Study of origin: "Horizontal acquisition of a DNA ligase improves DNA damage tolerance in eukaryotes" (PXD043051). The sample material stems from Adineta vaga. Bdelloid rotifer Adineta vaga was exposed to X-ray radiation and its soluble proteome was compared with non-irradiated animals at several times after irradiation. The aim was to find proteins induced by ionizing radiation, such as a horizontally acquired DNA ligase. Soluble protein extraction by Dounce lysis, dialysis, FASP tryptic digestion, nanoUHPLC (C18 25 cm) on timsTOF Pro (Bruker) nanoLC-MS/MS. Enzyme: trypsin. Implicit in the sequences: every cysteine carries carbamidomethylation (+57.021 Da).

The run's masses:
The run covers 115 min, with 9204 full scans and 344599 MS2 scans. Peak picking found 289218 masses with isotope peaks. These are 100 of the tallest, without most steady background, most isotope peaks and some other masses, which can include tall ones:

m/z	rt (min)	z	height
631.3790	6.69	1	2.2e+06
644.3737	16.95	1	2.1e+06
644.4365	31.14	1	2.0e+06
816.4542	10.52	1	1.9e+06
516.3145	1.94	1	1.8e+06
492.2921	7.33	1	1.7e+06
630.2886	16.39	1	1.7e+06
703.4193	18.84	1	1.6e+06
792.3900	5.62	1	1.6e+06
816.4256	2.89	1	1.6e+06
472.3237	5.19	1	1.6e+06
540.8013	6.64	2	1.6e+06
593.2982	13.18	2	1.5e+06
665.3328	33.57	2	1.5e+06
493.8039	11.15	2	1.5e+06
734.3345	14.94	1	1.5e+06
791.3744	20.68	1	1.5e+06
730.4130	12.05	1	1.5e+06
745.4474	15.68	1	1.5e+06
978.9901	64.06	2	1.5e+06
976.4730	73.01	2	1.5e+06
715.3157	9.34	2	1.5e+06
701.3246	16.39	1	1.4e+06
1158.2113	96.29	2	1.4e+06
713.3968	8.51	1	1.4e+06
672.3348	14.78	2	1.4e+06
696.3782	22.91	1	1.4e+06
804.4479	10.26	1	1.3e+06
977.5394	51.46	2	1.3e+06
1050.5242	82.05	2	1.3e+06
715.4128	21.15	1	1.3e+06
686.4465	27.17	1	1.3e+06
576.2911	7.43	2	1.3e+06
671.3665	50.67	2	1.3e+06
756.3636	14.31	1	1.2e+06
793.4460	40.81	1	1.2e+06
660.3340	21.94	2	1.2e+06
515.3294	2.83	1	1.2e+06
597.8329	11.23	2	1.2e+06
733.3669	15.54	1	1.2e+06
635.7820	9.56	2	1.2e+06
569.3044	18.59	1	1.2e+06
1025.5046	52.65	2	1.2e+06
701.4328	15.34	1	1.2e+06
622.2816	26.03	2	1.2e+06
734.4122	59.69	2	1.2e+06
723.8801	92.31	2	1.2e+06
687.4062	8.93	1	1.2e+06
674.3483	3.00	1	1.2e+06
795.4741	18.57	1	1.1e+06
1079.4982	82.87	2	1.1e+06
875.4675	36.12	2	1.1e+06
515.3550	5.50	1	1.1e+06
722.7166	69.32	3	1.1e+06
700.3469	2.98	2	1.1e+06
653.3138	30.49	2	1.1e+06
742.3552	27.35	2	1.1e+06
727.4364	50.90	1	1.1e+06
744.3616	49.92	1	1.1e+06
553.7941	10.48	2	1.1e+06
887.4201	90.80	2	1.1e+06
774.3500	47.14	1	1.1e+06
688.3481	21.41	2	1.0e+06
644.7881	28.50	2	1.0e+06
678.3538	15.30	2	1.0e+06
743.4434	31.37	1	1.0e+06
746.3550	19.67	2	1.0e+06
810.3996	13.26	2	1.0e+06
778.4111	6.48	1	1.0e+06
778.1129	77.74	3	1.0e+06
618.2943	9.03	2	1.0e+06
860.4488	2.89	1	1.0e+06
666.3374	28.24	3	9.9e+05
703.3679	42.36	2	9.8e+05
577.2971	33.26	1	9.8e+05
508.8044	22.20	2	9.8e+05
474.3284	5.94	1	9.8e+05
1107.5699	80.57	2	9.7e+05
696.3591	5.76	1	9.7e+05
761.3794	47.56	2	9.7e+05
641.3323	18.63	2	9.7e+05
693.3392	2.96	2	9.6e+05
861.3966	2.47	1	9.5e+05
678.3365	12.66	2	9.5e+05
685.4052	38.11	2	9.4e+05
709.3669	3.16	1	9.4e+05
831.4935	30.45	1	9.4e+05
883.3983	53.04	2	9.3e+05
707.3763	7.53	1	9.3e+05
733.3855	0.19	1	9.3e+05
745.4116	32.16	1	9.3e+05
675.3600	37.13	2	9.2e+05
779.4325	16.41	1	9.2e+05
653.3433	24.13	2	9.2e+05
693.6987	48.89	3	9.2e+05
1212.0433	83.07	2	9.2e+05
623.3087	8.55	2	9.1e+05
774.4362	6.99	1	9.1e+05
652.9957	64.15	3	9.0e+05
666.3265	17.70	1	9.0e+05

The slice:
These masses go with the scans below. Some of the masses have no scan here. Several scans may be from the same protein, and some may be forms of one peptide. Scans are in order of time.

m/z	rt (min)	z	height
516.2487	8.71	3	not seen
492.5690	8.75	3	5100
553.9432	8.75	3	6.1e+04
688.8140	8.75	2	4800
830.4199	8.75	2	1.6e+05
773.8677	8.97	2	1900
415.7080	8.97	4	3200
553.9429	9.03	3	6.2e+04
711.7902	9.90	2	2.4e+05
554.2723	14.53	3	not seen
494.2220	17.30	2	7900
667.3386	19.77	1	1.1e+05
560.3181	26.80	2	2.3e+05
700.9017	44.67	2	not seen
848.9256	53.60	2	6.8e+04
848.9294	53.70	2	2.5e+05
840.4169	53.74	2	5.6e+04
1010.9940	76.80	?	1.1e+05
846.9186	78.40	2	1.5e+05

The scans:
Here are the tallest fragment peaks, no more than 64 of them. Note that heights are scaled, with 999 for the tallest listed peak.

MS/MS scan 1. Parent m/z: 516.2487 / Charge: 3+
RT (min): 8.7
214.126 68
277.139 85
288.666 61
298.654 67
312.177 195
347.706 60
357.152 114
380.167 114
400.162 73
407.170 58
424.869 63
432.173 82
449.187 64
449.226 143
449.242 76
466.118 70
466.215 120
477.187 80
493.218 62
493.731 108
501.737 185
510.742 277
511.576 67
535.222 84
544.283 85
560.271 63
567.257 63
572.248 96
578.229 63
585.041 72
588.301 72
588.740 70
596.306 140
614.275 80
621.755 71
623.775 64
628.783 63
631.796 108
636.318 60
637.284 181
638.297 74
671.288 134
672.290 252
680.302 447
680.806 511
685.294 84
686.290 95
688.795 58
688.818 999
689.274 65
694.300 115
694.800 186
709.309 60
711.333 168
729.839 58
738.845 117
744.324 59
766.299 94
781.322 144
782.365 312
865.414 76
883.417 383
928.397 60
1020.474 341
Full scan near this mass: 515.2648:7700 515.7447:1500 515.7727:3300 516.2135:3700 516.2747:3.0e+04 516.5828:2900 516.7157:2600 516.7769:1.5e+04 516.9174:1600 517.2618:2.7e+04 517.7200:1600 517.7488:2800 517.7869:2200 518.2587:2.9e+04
Fragment ions:
| m/z | ion |
|---|---|
| 688.82 | y11++ |
| 680.81 | y11-NH3++ M+1 |
| 680.30 | y11-NH3++ |
| 883.42 | y7 |
| 1020.47 | y8 |
| 782.37 | y6 |
| 510.74 | y8++ |
| 312.18 | y2 |
| 501.74 | y8-H2O++ |
| 711.33 | y5 |
| 596.31 | y4 |
| 694.30 | y5-NH3 |
| 380.17 | int NQH |
| 357.15 | int NNQ |
| 631.80 | y10++ |
| 449.24 | y3 |
| 865.41 | y7-H2O |
| 400.16 | int DFH |
| 298.65 | y4++ |
| 729.84 | y12-NH3++ |
Peptide call: AVNNQHTADFHHR
Estimated probability: 99%
Other contenders: -

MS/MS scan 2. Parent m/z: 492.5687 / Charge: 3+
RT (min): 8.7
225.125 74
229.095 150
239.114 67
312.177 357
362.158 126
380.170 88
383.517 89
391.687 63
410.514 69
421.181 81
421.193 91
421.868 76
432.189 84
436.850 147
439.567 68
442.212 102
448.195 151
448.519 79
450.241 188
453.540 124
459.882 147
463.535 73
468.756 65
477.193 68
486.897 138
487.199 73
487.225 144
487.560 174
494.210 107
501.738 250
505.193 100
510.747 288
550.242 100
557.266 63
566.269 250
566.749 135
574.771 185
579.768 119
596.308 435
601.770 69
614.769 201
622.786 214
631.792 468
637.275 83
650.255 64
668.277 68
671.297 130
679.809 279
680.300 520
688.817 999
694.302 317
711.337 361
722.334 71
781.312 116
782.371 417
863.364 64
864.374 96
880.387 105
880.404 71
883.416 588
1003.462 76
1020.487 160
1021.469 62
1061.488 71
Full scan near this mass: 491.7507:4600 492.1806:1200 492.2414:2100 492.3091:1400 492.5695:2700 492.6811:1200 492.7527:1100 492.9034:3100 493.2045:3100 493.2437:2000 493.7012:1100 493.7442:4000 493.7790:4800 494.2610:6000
Against scan 1, this peptide measures about 71.04 Da lighter. The peaks in common include scan 1's y4, y5, y6, y7, y8, y8++, y10++ and y11++.
Fragment ions:
| m/z | ion |
|---|---|
| 688.82 | y11++ |
| 883.42 | y7 |
| 680.30 | y11-NH3++ |
| 631.79 | y10++ |
| 596.31 | y4 |
| 782.37 | y6 |
| 711.34 | y5 |
| 312.18 | y2 |
| 694.30 | y5-NH3 |
| 510.75 | y8++ |
| 679.81 | y11-H2O++ |
| 501.74 | y8-H2O++ |
| 566.27 | y9-NH3++ |
| 622.79 | y10-H2O++ |
| 574.77 | y9++ |
| 1020.49 | y8 |
| 229.10 | int NN |
| 486.90 | prec-NH3+++ |
| 494.21 | int NNQH |
| 880.39 | b8 |
| 442.21 | y7++ |
| 383.52 | y9+++ |
| 380.17 | int NQH |
| 432.19 | b8-NH3++ |
| 1003.46 | y8-NH3 |
| 225.13 | y3++ |
| 239.11 | int HT |
| 863.36 | b8-NH3 |
| 391.69 | y6++ |
Peptide call: VNNQHTADFHHR
Estimated probability: 99%
Other contenders: -

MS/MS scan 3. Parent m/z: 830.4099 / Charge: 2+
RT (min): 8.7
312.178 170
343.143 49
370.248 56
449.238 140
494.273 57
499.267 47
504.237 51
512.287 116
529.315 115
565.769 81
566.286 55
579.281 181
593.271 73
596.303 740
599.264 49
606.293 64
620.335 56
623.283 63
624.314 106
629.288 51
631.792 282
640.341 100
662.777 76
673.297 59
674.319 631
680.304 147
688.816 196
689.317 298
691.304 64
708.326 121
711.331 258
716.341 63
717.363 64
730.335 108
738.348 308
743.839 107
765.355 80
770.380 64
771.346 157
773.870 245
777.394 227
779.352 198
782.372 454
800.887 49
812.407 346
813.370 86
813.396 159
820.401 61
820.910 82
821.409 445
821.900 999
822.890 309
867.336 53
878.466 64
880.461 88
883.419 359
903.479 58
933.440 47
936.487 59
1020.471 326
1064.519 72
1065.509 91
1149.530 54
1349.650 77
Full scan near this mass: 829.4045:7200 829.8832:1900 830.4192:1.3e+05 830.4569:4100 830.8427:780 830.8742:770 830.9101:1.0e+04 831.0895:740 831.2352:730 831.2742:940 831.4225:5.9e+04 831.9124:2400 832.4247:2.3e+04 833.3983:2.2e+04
Compared with scan 1, the neutral mass is about 113.08 Da heavier. Recurring here: that scan's y3, y4, y5, y6, y7, y8, y10++ and y11++.
Fragment ions:
| m/z | ion |
|---|---|
| 821.90 | prec-NH3++ |
| 596.30 | y4 |
| 782.37 | y6 |
| 821.41 | prec-H2O++ |
| 883.42 | y7 |
| 1020.47 | y8 |
| 738.35 | y12++ |
| 689.32 | y11++ M+1 |
| 631.79 | y10++ |
| 711.33 | y5 |
| 773.87 | y13++ |
| 777.39 | b7 |
| 688.82 | y11++ |
| 579.28 | y4-NH3 |
| 312.18 | y2 |
| 680.30 | y11-NH3++ |
| 449.24 | y3 |
| 512.29 | b5 |
| 640.34 | b6 |
| 565.77 | y9-H2O++ |
| 765.36 | y6-NH3 |
| 1064.52 | b10 |
| 606.29 | b11++ |
| 623.28 | y10-NH3++ |
| 494.27 | b5-H2O |
Peptide call: IAVNNQHTADFHHR
Estimated probability: 99%
Other contenders: -

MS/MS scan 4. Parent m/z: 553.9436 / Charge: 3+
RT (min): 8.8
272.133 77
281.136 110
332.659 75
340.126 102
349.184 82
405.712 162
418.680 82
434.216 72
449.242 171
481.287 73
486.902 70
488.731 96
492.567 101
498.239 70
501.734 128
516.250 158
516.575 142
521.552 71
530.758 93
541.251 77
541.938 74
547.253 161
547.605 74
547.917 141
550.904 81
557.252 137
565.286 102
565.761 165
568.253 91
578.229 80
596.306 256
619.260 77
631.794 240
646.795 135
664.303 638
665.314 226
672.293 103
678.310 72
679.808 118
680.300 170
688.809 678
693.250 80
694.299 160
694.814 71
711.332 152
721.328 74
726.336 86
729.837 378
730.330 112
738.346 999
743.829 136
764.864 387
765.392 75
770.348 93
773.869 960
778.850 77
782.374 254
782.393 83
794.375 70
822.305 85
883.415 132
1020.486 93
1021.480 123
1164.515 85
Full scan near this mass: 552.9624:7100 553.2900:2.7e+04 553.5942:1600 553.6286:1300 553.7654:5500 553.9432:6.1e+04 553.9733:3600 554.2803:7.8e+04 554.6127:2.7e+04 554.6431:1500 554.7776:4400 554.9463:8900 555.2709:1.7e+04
The same neutral mass as scan 3, in a different charge state and at about the same time. The peaks in common include that scan's y5, y6, y7, y8, y10++, y11++, y12++ and y13++.
Fragment ions:
| m/z | ion |
|---|---|
| 738.35 | y12++ |
| 773.87 | y13++ |
| 688.81 | y11++ |
| 764.86 | y13-H2O++ |
| 729.84 | y12-NH3++ |
| 596.31 | y4 |
| 782.37 | y6 |
| 631.79 | y10++ |
| 449.24 | y3 |
| 680.30 | y11-NH3++ |
| 565.76 | y9-H2O++ |
| 694.30 | y5-NH3 |
| 516.25 | y13+++ |
| 711.33 | y5 |
| 883.42 | y7 |
| 501.73 | y8-H2O++ |
| 679.81 | y11-H2O++ |
| 492.57 | y12+++ |
| 1020.49 | y8 |
Peptide call: IAVNNQHTADFHHR
Estimated probability: 99%
Other contenders: -

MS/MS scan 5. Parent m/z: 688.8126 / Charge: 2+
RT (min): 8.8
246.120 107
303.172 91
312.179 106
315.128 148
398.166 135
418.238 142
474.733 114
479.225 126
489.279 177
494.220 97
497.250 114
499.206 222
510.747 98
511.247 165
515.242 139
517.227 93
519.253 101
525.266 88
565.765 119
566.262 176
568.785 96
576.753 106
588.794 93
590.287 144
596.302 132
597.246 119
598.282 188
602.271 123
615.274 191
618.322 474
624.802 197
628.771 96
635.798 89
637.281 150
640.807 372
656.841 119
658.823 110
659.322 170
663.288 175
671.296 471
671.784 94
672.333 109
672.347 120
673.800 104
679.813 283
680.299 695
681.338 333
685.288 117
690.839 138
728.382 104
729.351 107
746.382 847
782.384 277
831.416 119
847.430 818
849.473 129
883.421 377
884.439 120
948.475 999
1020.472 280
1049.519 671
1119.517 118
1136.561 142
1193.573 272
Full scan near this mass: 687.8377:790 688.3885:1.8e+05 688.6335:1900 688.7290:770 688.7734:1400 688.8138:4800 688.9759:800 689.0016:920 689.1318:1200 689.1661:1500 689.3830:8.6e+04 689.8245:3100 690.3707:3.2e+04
Against scan 2, the neutral mass is about 99.07 Da lighter. Shared peaks include that scan's y2, y4, y6, y7, y8 and y8++.
Fragment ions:
| m/z | ion |
|---|---|
| 680.30 | prec-NH3++ |
| 883.42 | y7 |
| 679.81 | prec-H2O++ |
| 1020.47 | y8 |
| 782.38 | y6 |
| 566.26 | y9-NH3++ |
| 596.30 | y4 |
| 565.77 | y9-H2O++ |
| 312.18 | y2 |
| 510.75 | y8++ |
| 494.22 | b4 |
Peptide call: NNQHTADFHHR
Estimated probability: 98%
Other contenders: -

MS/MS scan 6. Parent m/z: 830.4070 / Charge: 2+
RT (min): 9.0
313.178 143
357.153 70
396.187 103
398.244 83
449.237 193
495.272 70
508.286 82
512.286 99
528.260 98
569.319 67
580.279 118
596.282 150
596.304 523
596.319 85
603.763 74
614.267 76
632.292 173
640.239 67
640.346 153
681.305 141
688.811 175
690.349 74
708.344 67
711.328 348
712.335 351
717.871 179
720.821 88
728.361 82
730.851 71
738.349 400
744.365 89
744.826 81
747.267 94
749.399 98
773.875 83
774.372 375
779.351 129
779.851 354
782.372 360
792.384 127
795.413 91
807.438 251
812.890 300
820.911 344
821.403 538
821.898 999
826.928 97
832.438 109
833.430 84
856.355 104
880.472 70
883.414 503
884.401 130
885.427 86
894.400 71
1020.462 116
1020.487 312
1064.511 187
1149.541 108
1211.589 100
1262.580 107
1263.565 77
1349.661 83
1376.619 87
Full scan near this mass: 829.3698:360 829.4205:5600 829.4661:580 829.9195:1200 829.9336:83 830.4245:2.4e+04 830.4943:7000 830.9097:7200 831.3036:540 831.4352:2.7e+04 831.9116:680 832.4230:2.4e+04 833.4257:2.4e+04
The same precursor as scan 3 and at about the same time. Shared peaks include scan 3's y4, y5, y6, y7, y8, y11++, y12++ and y13++.
Fragment ions:
| m/z | ion |
|---|---|
| 821.90 | prec-NH3++ |
| 821.40 | prec-H2O++ |
| 596.30 | y4 |
| 883.41 | y7 |
| 738.35 | y12++ |
| 782.37 | y6 |
| 711.33 | y5 |
| 1020.49 | y8 |
| 449.24 | y3 |
| 1064.51 | b10 |
| 688.81 | y11++ |
| 640.35 | b6 |
| 1262.58 | y10 |
| 1211.59 | b11 |
| 512.29 | b5 |
| 1376.62 | y11 |
| 398.24 | b4 |
| 773.88 | y13++ |
| 357.15 | int NNQ |
Peptide call: IAVNNQHTADFHHR
Estimated probability: 99%
Other contenders: -

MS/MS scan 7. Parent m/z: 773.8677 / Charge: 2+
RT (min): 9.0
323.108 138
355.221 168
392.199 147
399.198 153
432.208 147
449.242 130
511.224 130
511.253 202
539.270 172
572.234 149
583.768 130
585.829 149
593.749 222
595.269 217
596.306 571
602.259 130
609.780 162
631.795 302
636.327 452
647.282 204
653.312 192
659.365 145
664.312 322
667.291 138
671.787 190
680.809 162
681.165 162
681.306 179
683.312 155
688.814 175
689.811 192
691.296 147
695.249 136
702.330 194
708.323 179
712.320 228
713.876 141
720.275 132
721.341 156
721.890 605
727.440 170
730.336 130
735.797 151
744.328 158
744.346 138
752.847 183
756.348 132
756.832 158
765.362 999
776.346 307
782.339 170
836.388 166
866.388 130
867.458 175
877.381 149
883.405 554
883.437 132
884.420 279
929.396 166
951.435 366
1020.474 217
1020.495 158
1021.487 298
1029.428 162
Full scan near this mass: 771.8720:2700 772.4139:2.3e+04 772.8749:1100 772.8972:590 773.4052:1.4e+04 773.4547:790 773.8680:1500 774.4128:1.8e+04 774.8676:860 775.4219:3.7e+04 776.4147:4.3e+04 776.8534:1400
The same neutral mass as scan 1, in a different charge state and at about the same time. Recurring here: that scan's y3, y4, y7, y8, y10++ and y11++.
Fragment ions:
| m/z | ion |
|---|---|
| 765.36 | b7 |
| 596.31 | y4 |
| 883.41 | y7 |
| 951.44 | b9 |
| 664.31 | b6 |
| 631.80 | y10++ |
| 1020.47 | y8 |
| 647.28 | b6-NH3 |
| 688.81 | y11++ |
| 836.39 | b8 |
| 609.78 | b11-NH3++ |
| 399.20 | b4 |
| 432.21 | y3-NH3 |
| 449.24 | y3 |
| 866.39 | y7-NH3 |
Peptide call: AVNNQHTADFHHR
Estimated probability: 99%
Other contenders: -

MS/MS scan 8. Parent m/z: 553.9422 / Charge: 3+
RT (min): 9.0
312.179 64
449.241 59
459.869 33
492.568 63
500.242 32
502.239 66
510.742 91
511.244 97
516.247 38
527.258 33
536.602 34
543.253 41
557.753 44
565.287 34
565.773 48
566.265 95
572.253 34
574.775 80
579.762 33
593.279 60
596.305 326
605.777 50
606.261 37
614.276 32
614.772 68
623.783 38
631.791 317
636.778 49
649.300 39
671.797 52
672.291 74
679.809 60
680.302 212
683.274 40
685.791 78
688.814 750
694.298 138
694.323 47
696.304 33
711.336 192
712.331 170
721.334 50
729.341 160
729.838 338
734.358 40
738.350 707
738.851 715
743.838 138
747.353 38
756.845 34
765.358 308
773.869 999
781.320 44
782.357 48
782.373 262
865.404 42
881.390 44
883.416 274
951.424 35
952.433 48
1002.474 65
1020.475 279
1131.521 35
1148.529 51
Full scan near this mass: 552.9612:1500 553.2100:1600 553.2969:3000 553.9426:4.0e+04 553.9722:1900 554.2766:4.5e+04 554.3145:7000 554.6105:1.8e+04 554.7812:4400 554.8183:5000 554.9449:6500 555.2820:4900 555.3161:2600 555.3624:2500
The same neutral mass as scan 3, at another charge and at about the same time. The peaks in common include that scan's y5, y6, y7, y8, y10++, y11++, y12++ and y13++.
Fragment ions:
| m/z | ion |
|---|---|
| 773.87 | y13++ |
| 688.81 | y11++ |
| 738.85 | y12++ M+1 |
| 738.35 | y12++ |
| 729.84 | y12-NH3++ |
| 596.31 | y4 |
| 631.79 | y10++ |
| 765.36 | y6-NH3 |
| 1020.48 | y8 |
| 883.42 | y7 |
| 782.37 | y6 |
| 680.30 | y11-NH3++ |
| 711.34 | y5 |
| 729.34 | y12-H2O++ |
| 694.30 | y5-NH3 |
| 511.24 | y8++ M+1 |
| 566.27 | y9-NH3++ |
| 510.74 | y8++ |
| 574.78 | y9++ |
| 1002.47 | y8-H2O |
| 312.18 | y2 |
| 492.57 | y12+++ |
| 679.81 | y11-H2O++ |
| 449.24 | y3 |
| 1148.53 | y9 |
| 565.77 | y9-H2O++ |
| 865.40 | y7-H2O |
| 734.36 | b13-H2O++ |
| 516.25 | y13+++ |
| 1131.52 | y9-NH3 |
Peptide call: IAVNNQHTADFHHR
Estimated probability: 99%
Other contenders: -

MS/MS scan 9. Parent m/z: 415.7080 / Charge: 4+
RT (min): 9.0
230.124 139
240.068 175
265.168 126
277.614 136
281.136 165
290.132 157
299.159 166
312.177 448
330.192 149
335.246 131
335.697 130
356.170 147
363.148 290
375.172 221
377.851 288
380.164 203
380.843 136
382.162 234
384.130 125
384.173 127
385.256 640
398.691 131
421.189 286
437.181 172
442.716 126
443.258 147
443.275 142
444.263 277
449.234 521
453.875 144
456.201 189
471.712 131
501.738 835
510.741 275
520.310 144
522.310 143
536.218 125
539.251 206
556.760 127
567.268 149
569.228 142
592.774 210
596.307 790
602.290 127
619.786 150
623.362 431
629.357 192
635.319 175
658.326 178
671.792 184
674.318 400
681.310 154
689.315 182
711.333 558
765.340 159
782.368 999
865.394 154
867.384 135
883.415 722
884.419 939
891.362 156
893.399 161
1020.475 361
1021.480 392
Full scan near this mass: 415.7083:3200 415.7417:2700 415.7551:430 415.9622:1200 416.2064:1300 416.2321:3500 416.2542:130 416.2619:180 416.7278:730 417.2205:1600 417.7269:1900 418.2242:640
The same neutral mass as scan 8, at another charge and at about the same time. Shared peaks include scan 8's y2, y3, y4, y5, y6, y7, y8 and y8++.
Fragment ions:
| m/z | ion |
|---|---|
| 782.37 | y6 |
| 501.74 | y8-H2O++ |
| 596.31 | y4 |
| 883.42 | y7 |
| 711.33 | y5 |
| 449.23 | y3 |
| 312.18 | y2 |
| 1021.48 | y8 M+1 |
| 1020.48 | y8 |
| 510.74 | y8++ |
| 380.16 | int NQH |
| 765.34 | y6-NH3 |
| 356.17 | y5++ |
Peptide call: IAVNNQHTADFHHR
Estimated probability: 99%
Other contenders: -

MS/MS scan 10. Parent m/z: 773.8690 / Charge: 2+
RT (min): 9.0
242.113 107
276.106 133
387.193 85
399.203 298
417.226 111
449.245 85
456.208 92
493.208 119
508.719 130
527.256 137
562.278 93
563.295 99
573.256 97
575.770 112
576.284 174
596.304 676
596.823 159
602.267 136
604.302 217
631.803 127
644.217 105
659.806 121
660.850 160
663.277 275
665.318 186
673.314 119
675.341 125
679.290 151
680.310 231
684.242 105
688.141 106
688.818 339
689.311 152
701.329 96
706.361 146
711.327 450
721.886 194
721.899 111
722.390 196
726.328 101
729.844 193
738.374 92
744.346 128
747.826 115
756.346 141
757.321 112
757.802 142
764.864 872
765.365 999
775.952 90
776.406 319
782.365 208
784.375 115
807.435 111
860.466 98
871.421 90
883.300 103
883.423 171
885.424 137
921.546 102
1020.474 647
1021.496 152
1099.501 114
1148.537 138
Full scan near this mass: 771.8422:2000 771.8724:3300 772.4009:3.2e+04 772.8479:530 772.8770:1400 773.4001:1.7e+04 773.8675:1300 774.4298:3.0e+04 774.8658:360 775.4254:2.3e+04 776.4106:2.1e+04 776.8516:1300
Same neutral mass as scan 1, in a different charge state and at about the same time. The peaks in common include scan 1's y3, y4, y5, y6, y7, y8, y10++ and y11++.
Fragment ions:
| m/z | ion |
|---|---|
| 765.37 | b7 |
| 764.86 | prec-H2O++ |
| 596.30 | y4 |
| 1020.47 | y8 |
| 711.33 | y5 |
| 688.82 | y11++ |
| 399.20 | b4 |
| 680.31 | y11-NH3++ |
| 782.37 | y6 |
| 729.84 | y12-NH3++ |
| 883.42 | y7 |
| 1148.54 | y9 |
| 527.26 | b5 |
| 631.80 | y10++ |
| 449.25 | y3 |
Peptide call: AVNNQHTADFHHR
Estimated probability: 99%
Other contenders: -

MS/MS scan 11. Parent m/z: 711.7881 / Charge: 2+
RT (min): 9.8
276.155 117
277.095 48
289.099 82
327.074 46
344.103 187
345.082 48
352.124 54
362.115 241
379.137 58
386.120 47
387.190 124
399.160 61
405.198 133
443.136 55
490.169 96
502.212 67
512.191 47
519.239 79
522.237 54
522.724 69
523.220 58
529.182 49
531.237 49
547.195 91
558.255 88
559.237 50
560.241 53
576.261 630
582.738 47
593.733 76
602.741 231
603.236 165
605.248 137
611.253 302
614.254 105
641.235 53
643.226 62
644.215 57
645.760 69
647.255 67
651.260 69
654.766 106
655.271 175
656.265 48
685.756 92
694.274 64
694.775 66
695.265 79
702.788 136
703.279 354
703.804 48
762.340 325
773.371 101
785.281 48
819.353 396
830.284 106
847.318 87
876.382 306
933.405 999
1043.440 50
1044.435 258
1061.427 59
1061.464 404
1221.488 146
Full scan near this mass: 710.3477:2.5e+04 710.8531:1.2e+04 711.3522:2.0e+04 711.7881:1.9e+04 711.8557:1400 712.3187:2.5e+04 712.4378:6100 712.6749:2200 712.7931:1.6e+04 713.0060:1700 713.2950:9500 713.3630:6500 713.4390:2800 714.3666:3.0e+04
Fragment ions:
| m/z | ion |
|---|---|
| 933.41 | y9 |
| 576.26 | y5 |
| 1061.46 | y10 |
| 819.35 | y7 |
| 703.28 | prec-NH3++ |
| 762.34 | y6 |
| 876.38 | y8 |
| 611.25 | y11++ |
| 1044.44 | y10-NH3 |
| 362.12 | b3 |
| 602.74 | y11-NH3++ |
| 344.10 | b3-H2O |
| 1221.49 | y11 |
| 702.79 | prec-H2O++ |
| 405.20 | y3 |
| 387.19 | y3-H2O |
| 276.16 | y2 |
| 654.77 | y12++ |
| 830.28 | b8-NH3 |
| 490.17 | b4 |
| 547.20 | b5 |
| 558.26 | y5-H2O |
| 847.32 | b8 |
| 519.24 | y4 |
| 522.72 | y10-NH3++ |
| 645.76 | y12-H2O++ |
| 502.21 | y4-NH3 |
| 643.23 | b7-H2O |
| 644.22 | b7-NH3 |
| 522.24 | y10-H2O++ |
| 559.24 | y5-NH3 |
| 1043.44 | y10-H2O |
| 529.18 | b5-H2O |
| 531.24 | y10++ |
| 345.08 | b3-NH3 |
Peptide call: NSCQGGGWGNEEK
Estimated probability: 99%
Other contenders: -

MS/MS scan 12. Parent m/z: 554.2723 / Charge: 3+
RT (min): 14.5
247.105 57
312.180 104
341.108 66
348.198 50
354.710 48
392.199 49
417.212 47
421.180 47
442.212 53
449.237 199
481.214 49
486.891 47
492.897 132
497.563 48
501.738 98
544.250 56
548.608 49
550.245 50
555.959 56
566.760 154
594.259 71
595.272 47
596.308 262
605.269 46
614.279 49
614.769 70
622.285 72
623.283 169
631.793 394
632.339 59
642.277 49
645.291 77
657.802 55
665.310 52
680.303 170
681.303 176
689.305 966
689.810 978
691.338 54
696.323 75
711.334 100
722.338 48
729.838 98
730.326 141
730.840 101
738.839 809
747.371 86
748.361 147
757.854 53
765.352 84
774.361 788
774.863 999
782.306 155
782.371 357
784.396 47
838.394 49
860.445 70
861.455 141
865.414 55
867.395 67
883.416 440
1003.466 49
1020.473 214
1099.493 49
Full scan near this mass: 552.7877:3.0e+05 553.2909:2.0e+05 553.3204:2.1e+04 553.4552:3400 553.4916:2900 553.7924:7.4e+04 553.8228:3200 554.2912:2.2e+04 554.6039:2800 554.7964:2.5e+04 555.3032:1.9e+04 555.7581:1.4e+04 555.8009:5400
Against scan 4, this peptide measures about 0.99 Da heavier. Shared peaks include that scan's y3, y4, y5, y6, y7, y8 and y10++. Shifted by that mass, divided by the ion's charge: scan 4's y11++ to 689.31, y12++ to 738.84, y12+++ to 492.90, y13++ to 774.36.
Fragment ions:
| m/z | ion |
|---|---|
| 774.86 | y13++ M+1 |
| 689.81 | y11++ M+1 |
| 689.31 | y11++ |
| 738.84 | y12++ |
| 774.36 | y13++ |
| 883.42 | y7 |
| 631.79 | y10++ |
| 782.37 | y6 |
| 596.31 | y4 |
| 1020.47 | y8 |
| 449.24 | y3 |
| 680.30 | y11-H2O++ |
| 623.28 | y10-NH3++ |
| 730.33 | y12-NH3++ |
| 492.90 | y12+++ |
| 312.18 | y2 |
| 711.33 | y5 |
| 501.74 | y8-H2O++ |
| 729.84 | y12-H2O++ |
| 765.35 | y6-NH3 |
| 865.41 | y7-H2O |
| 442.21 | y7++ |
| 481.21 | int NQHT |
Peptide call: IAVN[Deamidated]NQHTADFHHR
Estimated probability: 95%
Other contenders: -

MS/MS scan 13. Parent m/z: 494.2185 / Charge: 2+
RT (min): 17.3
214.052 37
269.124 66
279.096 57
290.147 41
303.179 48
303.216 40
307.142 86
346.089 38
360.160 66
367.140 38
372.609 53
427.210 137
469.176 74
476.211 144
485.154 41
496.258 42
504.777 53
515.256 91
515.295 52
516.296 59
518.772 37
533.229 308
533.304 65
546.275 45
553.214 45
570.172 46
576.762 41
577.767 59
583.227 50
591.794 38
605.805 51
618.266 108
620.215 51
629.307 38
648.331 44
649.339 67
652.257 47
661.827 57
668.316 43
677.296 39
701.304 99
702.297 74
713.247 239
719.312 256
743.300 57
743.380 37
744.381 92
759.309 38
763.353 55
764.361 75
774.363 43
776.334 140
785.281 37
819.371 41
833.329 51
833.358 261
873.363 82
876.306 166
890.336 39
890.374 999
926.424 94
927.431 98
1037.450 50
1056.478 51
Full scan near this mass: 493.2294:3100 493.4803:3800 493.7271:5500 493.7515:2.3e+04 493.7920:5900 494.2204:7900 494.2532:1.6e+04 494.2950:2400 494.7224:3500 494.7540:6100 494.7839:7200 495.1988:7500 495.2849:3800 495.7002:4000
Fragment ions:
| m/z | ion |
|---|---|
| 890.37 | y9 |
| 533.23 | y5 |
| 833.36 | y8 |
| 719.31 | y6 |
| 476.21 | y4 |
| 776.33 | y7 |
| 701.30 | y6-H2O |
| 360.16 | y6++ |
| 269.12 | b4 |
| 290.15 | y2 |
| 759.31 | y7-NH3 |
Peptide call: PGGGWGGEDR
Estimated probability: 99%
Other contenders: -

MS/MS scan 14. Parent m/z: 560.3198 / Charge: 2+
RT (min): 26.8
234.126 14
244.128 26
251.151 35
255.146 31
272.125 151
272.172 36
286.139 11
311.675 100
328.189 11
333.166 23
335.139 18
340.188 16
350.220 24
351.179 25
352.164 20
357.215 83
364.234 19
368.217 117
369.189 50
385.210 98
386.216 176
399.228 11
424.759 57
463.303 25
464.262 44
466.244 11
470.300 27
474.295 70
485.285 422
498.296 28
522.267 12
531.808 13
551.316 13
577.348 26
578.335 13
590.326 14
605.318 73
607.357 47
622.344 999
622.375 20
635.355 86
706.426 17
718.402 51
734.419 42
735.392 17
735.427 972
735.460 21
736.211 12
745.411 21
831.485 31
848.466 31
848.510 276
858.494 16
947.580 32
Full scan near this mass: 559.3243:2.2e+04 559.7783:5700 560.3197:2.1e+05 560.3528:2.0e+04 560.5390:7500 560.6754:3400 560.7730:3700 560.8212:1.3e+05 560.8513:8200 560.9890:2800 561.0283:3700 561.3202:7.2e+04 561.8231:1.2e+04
Fragment ions:
| m/z | ion |
|---|---|
| 622.34 | y5 |
| 735.43 | y6 |
| 485.29 | y4 |
| 386.22 | y3 |
| 368.22 | y6++ |
| 311.68 | y5++ |
| 385.21 | b4 |
| 635.36 | b6 |
| 357.22 | a4 |
| 605.32 | y5-NH3 |
| 474.30 | y8++ |
| 718.40 | y6-NH3 |
| 369.19 | y3-NH3 |
| 607.36 | a6 |
| 464.26 | b9-H2O++ |
| 734.42 | b7 |
| 272.17 | y2 |
| 251.15 | int LH |
| 947.58 | y8 |
| 255.15 | y2-NH3 |
| 848.47 | b8 |
| 498.30 | b5 |
| 470.30 | a5 |
| 351.18 | int HVN |
| 463.30 | int IVLH |
| 350.22 | int VLH |
| 706.43 | a7 |
| 531.81 | y9++ |
| 551.32 | prec-H2O++ |
| 328.19 | int DIV |
| 286.14 | b3 |
Peptide call: GDIVLHVNPR
Estimated probability: 99%
Other contenders: -

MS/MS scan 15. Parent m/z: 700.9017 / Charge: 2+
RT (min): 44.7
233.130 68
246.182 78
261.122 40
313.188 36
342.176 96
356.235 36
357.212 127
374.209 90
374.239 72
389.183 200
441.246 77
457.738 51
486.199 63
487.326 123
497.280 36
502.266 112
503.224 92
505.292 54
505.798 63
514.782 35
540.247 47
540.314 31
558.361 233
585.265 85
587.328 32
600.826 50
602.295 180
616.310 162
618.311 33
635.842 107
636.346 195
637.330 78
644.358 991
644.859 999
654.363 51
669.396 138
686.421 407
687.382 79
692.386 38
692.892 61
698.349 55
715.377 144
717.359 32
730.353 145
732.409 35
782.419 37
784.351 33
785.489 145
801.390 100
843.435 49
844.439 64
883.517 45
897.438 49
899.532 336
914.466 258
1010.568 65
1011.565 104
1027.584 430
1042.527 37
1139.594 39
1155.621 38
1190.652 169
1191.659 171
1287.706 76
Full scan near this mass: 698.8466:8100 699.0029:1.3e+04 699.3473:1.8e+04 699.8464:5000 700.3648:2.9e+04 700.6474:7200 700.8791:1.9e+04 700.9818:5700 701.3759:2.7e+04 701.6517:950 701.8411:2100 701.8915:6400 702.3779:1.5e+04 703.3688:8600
Fragment ions:
| m/z | ion |
|---|---|
| 644.86 | y11++ M+1 |
| 644.36 | y11++ |
| 1027.58 | y9 |
| 686.42 | y6 |
| 899.53 | y8 |
| 914.47 | b8 |
| 558.36 | y5 |
| 389.18 | int PYQ |
| 602.30 | int PYQNV |
| 1191.66 | y10 M+1 |
| 1190.65 | y10 |
| 616.31 | b5 |
| 730.35 | int PYQNVQ |
| 785.49 | y7 |
| 715.38 | b6 |
| 669.40 | y6-NH3 |
| 357.21 | y3-NH3 |
| 487.33 | y4 |
| 502.27 | b4 |
| 635.84 | y11-NH3++ |
| 342.18 | int QNV |
| 503.22 | int PYQN |
| 374.21 | b3 |
| 687.38 | a6 |
| 246.18 | y2 |
| 441.25 | int QALQ |
| 1287.71 | y11 |
| 374.24 | y3 |
| 233.13 | int PY-CO |
| 1010.57 | y9-NH3 |
| 692.89 | prec-NH3++ M+1 |
| 698.35 | b6-NH3 |
| 843.44 | b7 |
| 261.12 | int PY |
| 692.39 | prec-NH3++ |
| 1155.62 | b10 |
| 313.19 | int QAL |
Peptide call: LPYQNVQALQVK
Estimated probability: 99%
Other contenders: -

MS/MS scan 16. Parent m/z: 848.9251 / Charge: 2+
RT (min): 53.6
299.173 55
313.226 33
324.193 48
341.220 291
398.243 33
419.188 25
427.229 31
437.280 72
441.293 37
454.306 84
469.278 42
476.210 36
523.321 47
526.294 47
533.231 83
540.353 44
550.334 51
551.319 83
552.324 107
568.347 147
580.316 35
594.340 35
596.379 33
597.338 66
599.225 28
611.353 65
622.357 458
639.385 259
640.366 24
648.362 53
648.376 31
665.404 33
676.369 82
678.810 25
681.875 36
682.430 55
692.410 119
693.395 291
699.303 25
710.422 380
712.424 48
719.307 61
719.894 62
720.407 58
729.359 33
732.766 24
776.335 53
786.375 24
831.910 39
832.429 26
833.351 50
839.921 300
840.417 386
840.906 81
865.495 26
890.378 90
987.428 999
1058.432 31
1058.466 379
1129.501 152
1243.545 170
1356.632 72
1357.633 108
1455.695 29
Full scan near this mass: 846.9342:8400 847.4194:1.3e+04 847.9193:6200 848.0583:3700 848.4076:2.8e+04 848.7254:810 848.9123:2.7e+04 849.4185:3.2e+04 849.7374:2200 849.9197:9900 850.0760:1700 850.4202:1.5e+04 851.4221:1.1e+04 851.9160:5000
Relative to scan 13, this peptide measures about 709.41 Da heavier. The peaks in common include that scan's y4, y5, y6, y7, y8 and y9.
Fragment ions:
| m/z | ion |
|---|---|
| 987.43 | y10 |
| 622.36 | b6-NH3 |
| 840.42 | prec-NH3++ |
| 710.42 | b7 |
| 1058.47 | y11 |
| 839.92 | prec-H2O++ |
| 693.40 | b7-NH3 |
| 341.22 | b3 |
| 639.39 | b6 |
| 1243.55 | y13 |
| 1129.50 | y12 |
| 568.35 | b5 |
| 692.41 | b7-H2O |
| 1357.63 | y14 M+1 |
| 890.38 | y9 |
| 454.31 | b4 |
| 533.23 | y5 |
| 551.32 | b5-NH3 |
| 437.28 | b4-NH3 |
| 1356.63 | y14 |
| 719.31 | y6 |
| 299.17 | int LNA |
| 682.43 | a7 |
| 776.34 | y7 |
| 550.33 | b5-H2O |
| 833.35 | y8 |
| 324.19 | b3-NH3 |
| 540.35 | a5 |
| 476.21 | y4 |
| 313.23 | a3 |
| 398.24 | int VLNA |
| 1455.70 | y15 |
| 419.19 | y3 |
| 678.81 | y14++ |
Peptide call: QLVLNAAPGGGWGGEDR
Estimated probability: 99%
Other contenders: -

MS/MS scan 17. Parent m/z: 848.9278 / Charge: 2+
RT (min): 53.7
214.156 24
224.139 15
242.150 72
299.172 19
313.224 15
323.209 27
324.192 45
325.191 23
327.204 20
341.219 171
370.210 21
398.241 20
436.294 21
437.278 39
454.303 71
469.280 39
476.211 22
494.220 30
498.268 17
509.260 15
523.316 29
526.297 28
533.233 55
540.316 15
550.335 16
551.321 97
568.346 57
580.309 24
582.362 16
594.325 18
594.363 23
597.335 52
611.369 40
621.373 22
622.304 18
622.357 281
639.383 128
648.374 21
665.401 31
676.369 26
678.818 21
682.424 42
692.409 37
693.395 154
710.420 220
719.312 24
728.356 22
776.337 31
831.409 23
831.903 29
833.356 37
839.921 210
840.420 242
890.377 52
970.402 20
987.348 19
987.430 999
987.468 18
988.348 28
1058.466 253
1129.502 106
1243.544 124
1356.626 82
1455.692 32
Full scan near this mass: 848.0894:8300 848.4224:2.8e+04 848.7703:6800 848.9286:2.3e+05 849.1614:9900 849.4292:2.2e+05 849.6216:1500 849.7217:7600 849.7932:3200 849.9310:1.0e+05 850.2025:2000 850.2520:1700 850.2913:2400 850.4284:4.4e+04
Same precursor as scan 16 and at about the same time. The peaks in common include scan 16's y9, y10, y11, y12, y13, y14, y14++ and y15.
Fragment ions:
| m/z | ion |
|---|---|
| 987.43 | y10 |
| 622.36 | b6-NH3 |
| 1058.47 | y11 |
| 840.42 | prec-H2O++ M+1 |
| 710.42 | b7 |
| 839.92 | prec-H2O++ |
| 341.22 | b3 |
| 693.40 | b7-NH3 |
| 639.38 | b6 |
| 1243.54 | y13 |
| 1129.50 | y12 |
| 551.32 | b5-NH3 |
| 1356.63 | y14 |
| 242.15 | b2 |
| 454.30 | b4 |
| 568.35 | b5 |
| 533.23 | y5 |
| 890.38 | y9 |
| 324.19 | b3-NH3 |
| 682.42 | a7 |
| 437.28 | b4-NH3 |
| 692.41 | b7-H2O |
| 833.36 | y8 |
| 1455.69 | y15 |
| 776.34 | y7 |
| 494.22 | y10++ |
| 323.21 | b3-H2O |
| 719.31 | y6 |
| 214.16 | a2 |
| 476.21 | y4 |
| 621.37 | b6-H2O |
| 728.36 | y15++ |
| 436.29 | b4-H2O |
| 370.21 | int LNAA |
| 678.82 | y14++ |
| 327.20 | int VLN |
| 398.24 | int VLNA |
| 970.40 | y10-NH3 |
| 299.17 | int LNA |
| 550.34 | b5-H2O |
| 224.14 | b2-H2O |
| 313.22 | a3 |
Peptide call: QLVLNAAPGGGWGGEDR
Estimated probability: 99%
Other contenders: -

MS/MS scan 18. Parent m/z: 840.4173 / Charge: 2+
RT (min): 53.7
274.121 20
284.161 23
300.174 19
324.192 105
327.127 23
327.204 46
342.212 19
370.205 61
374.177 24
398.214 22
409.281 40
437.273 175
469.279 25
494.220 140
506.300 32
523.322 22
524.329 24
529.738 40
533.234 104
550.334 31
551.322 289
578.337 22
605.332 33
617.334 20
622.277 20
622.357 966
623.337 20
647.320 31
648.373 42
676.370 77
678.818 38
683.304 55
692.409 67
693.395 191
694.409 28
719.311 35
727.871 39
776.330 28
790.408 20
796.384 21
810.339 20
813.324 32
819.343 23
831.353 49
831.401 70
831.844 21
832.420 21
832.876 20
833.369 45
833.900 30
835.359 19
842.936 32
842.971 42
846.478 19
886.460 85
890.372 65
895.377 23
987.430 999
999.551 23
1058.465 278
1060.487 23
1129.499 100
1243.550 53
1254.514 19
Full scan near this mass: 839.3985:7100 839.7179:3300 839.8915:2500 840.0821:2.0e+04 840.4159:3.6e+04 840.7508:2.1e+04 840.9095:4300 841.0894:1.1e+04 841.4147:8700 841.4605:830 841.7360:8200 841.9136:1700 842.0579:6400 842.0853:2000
Relative to scan 16, the neutral mass is about 17.02 Da lighter. The peaks in common include that scan's y6, y7, y9, y10, y11, y12, y13 and y14++. Shifted by that mass: that scan's b5 to 551.32, b6 to 622.36, b7 to 693.40.
Fragment ions:
| m/z | ion |
|---|---|
| 987.43 | y10 |
| 622.36 | b6 |
| 551.32 | b5 |
| 1058.47 | y11 |
| 693.40 | b7 |
| 437.27 | b4 |
| 494.22 | y10++ |
| 324.19 | b3 |
| 533.23 | y5 |
| 1129.50 | y12 |
| 676.37 | b7-NH3 |
| 831.40 | prec-H2O++ |
| 890.37 | y9 |
| 1243.55 | y13 |
| 327.20 | int VLN |
| 529.74 | y11++ |
| 409.28 | a4 |
| 678.82 | y14++ |
| 719.31 | y6 |
| 605.33 | b6-NH3 |
| 776.33 | y7 |
| 523.32 | a5 |
| 622.28 | y13++ |
Peptide call: [Gln->pyro-Glu]-QLVLNAAPGGGWGGEDR
Estimated probability: 99%
Other contenders: -

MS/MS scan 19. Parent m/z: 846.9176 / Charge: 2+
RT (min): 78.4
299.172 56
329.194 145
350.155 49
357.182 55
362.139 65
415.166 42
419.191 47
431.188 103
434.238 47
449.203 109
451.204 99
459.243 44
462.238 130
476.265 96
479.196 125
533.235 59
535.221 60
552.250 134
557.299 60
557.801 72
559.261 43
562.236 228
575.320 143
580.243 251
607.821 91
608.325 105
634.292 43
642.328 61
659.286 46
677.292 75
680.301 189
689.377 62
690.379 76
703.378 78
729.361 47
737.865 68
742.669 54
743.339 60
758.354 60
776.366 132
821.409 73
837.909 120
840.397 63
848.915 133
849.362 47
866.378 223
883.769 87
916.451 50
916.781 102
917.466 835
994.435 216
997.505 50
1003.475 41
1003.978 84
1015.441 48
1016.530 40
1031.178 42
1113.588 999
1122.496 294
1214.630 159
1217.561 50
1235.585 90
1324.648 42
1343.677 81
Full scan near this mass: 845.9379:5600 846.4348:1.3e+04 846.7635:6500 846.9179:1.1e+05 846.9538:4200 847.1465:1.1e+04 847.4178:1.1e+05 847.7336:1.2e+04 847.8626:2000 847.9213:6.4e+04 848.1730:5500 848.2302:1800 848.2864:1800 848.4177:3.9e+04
Fragment ions:
| m/z | ion |
|---|---|
| 1113.59 | y10 |
| 917.47 | y8 |
| 580.24 | b5 |
| 562.24 | b5-H2O |
| 1214.63 | y11 |
| 329.19 | y3 |
| 552.25 | a5 |
| 776.37 | b7 |
| 479.20 | b4 |
| 837.91 | prec-H2O++ |
| 608.33 | y11++ M+1 |
| 451.20 | a4 |
| 476.27 | y4 |
| 607.82 | y11++ |
| 1343.68 | y12 |
| 677.29 | b6 |
| 557.80 | y10++ M+1 |
| 737.87 | y13++ |
| 362.14 | int MET |
| 689.38 | y6 |
| 758.35 | b7-H2O |
| 557.30 | y10++ |
| 1217.56 | b11 |
| 350.16 | b3 |
| 659.29 | b6-H2O |
| 459.24 | y8++ |
| 1016.53 | y9 |
Peptide call: FAMETPVPMNVFPGR
Estimated probability: 99%
Other contenders: -

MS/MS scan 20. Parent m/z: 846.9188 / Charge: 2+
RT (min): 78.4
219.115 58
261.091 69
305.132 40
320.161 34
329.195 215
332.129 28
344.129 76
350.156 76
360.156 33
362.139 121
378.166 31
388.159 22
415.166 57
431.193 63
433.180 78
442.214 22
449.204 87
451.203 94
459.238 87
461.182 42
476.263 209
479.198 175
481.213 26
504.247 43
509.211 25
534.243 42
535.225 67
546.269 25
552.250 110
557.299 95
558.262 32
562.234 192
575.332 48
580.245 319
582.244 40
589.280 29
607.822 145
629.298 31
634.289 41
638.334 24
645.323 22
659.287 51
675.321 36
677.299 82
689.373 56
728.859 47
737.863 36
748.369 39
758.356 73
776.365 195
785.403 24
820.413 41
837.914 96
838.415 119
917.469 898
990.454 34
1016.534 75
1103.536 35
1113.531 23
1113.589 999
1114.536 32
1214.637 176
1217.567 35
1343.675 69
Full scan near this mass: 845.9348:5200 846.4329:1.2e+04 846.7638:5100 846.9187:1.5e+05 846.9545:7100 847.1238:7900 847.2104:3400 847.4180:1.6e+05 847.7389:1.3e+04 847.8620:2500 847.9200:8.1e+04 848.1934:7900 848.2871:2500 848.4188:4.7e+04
Same precursor as scan 19 and at about the same time. Shared peaks include scan 19's y8++, y9, y10, y10++, y11, y11++, y12 and y13++.
Fragment ions:
| m/z | ion |
|---|---|
| 1113.59 | y10 |
| 917.47 | y8 |
| 580.25 | b5 |
| 329.20 | y3 |
| 476.26 | y4 |
| 776.37 | b7 |
| 562.23 | b5-H2O |
| 1214.64 | y11 |
| 479.20 | b4 |
| 607.82 | y11++ |
| 362.14 | int MET |
| 838.42 | prec-H2O++ M+1 |
| 552.25 | a5 |
| 837.91 | prec-H2O++ |
| 557.30 | y10++ |
| 451.20 | a4 |
| 459.24 | y8++ |
| 677.30 | b6 |
| 344.13 | int MET-H2O |
| 350.16 | b3 |
| 1016.53 | y9 |
| 758.36 | b7-H2O |
| 1343.68 | y12 |
| 261.09 | int ME |
| 219.12 | b2 |
| 689.37 | y6 |
| 659.29 | b6-H2O |
| 575.33 | y5 |
| 728.86 | y13-H2O++ |
| 461.18 | b4-H2O |
| 820.41 | y7 |
| 748.37 | a7 |
| 737.86 | y13++ |
| 1217.57 | b11 |
| 589.28 | int PMNVF |
| 332.13 | int AME |
| 638.33 | int PVPMNV |
| 442.21 | int VPMN |
Peptide call: FAMETPVPMNVFPGR
Estimated probability: 99%
Other contenders: -

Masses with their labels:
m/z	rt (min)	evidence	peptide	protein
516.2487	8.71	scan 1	AVNNQHTADFHHR	Galectin (A0A816AIW4)
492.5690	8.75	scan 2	VNNQHTADFHHR	Galectin (A0A816AIW4)
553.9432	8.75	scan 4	IAVNNQHTADFHHR	Galectin (A0A816AIW4)
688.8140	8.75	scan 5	NNQHTADFHHR	Galectin (A0A816AIW4)
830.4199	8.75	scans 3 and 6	IAVNNQHTADFHHR	Galectin (A0A816AIW4)
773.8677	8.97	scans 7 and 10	AVNNQHTADFHHR	Galectin (A0A816AIW4)
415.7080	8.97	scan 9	IAVNNQHTADFHHR	Galectin (A0A816AIW4)
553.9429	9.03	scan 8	IAVNNQHTADFHHR	Galectin (A0A816AIW4)
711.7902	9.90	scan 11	NSCQGGGWGNEEK	Galectin (A0A816AIW4)
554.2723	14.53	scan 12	IAVN[Deamidated]NQHTADFHHR	Galectin (A0A816AIW4)
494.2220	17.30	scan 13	PGGGWGGEDR	Galectin (A0A816AIW4)
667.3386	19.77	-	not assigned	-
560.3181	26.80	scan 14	GDIVLHVNPR	Galectin (A0A816AIW4)
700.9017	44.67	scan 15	LPYQNVQALQVK	a variant or close relative of Galectin (A0A816AIW4)
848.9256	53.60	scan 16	QLVLNAAPGGGWGGEDR	Galectin (A0A816AIW4)
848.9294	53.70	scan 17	QLVLNAAPGGGWGGEDR	Galectin (A0A816AIW4)
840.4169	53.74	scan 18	[Gln->pyro-Glu]-QLVLNAAPGGGWGGEDR	Galectin (A0A816AIW4)
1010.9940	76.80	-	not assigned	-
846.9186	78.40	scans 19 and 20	FAMETPVPMNVFPGR	Galectin (A0A816AIW4)

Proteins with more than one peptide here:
- Scans 1, 2, 3, 4, 5, 6, 7, 8, 9, 10, 11, 12, 13, 14, 15, 16, 17, 18, 19 and 20: 10 peptides of Galectin (XAT740_LOCUS47207, A0A816AIW4, Adineta ricciae) or of its close relatives.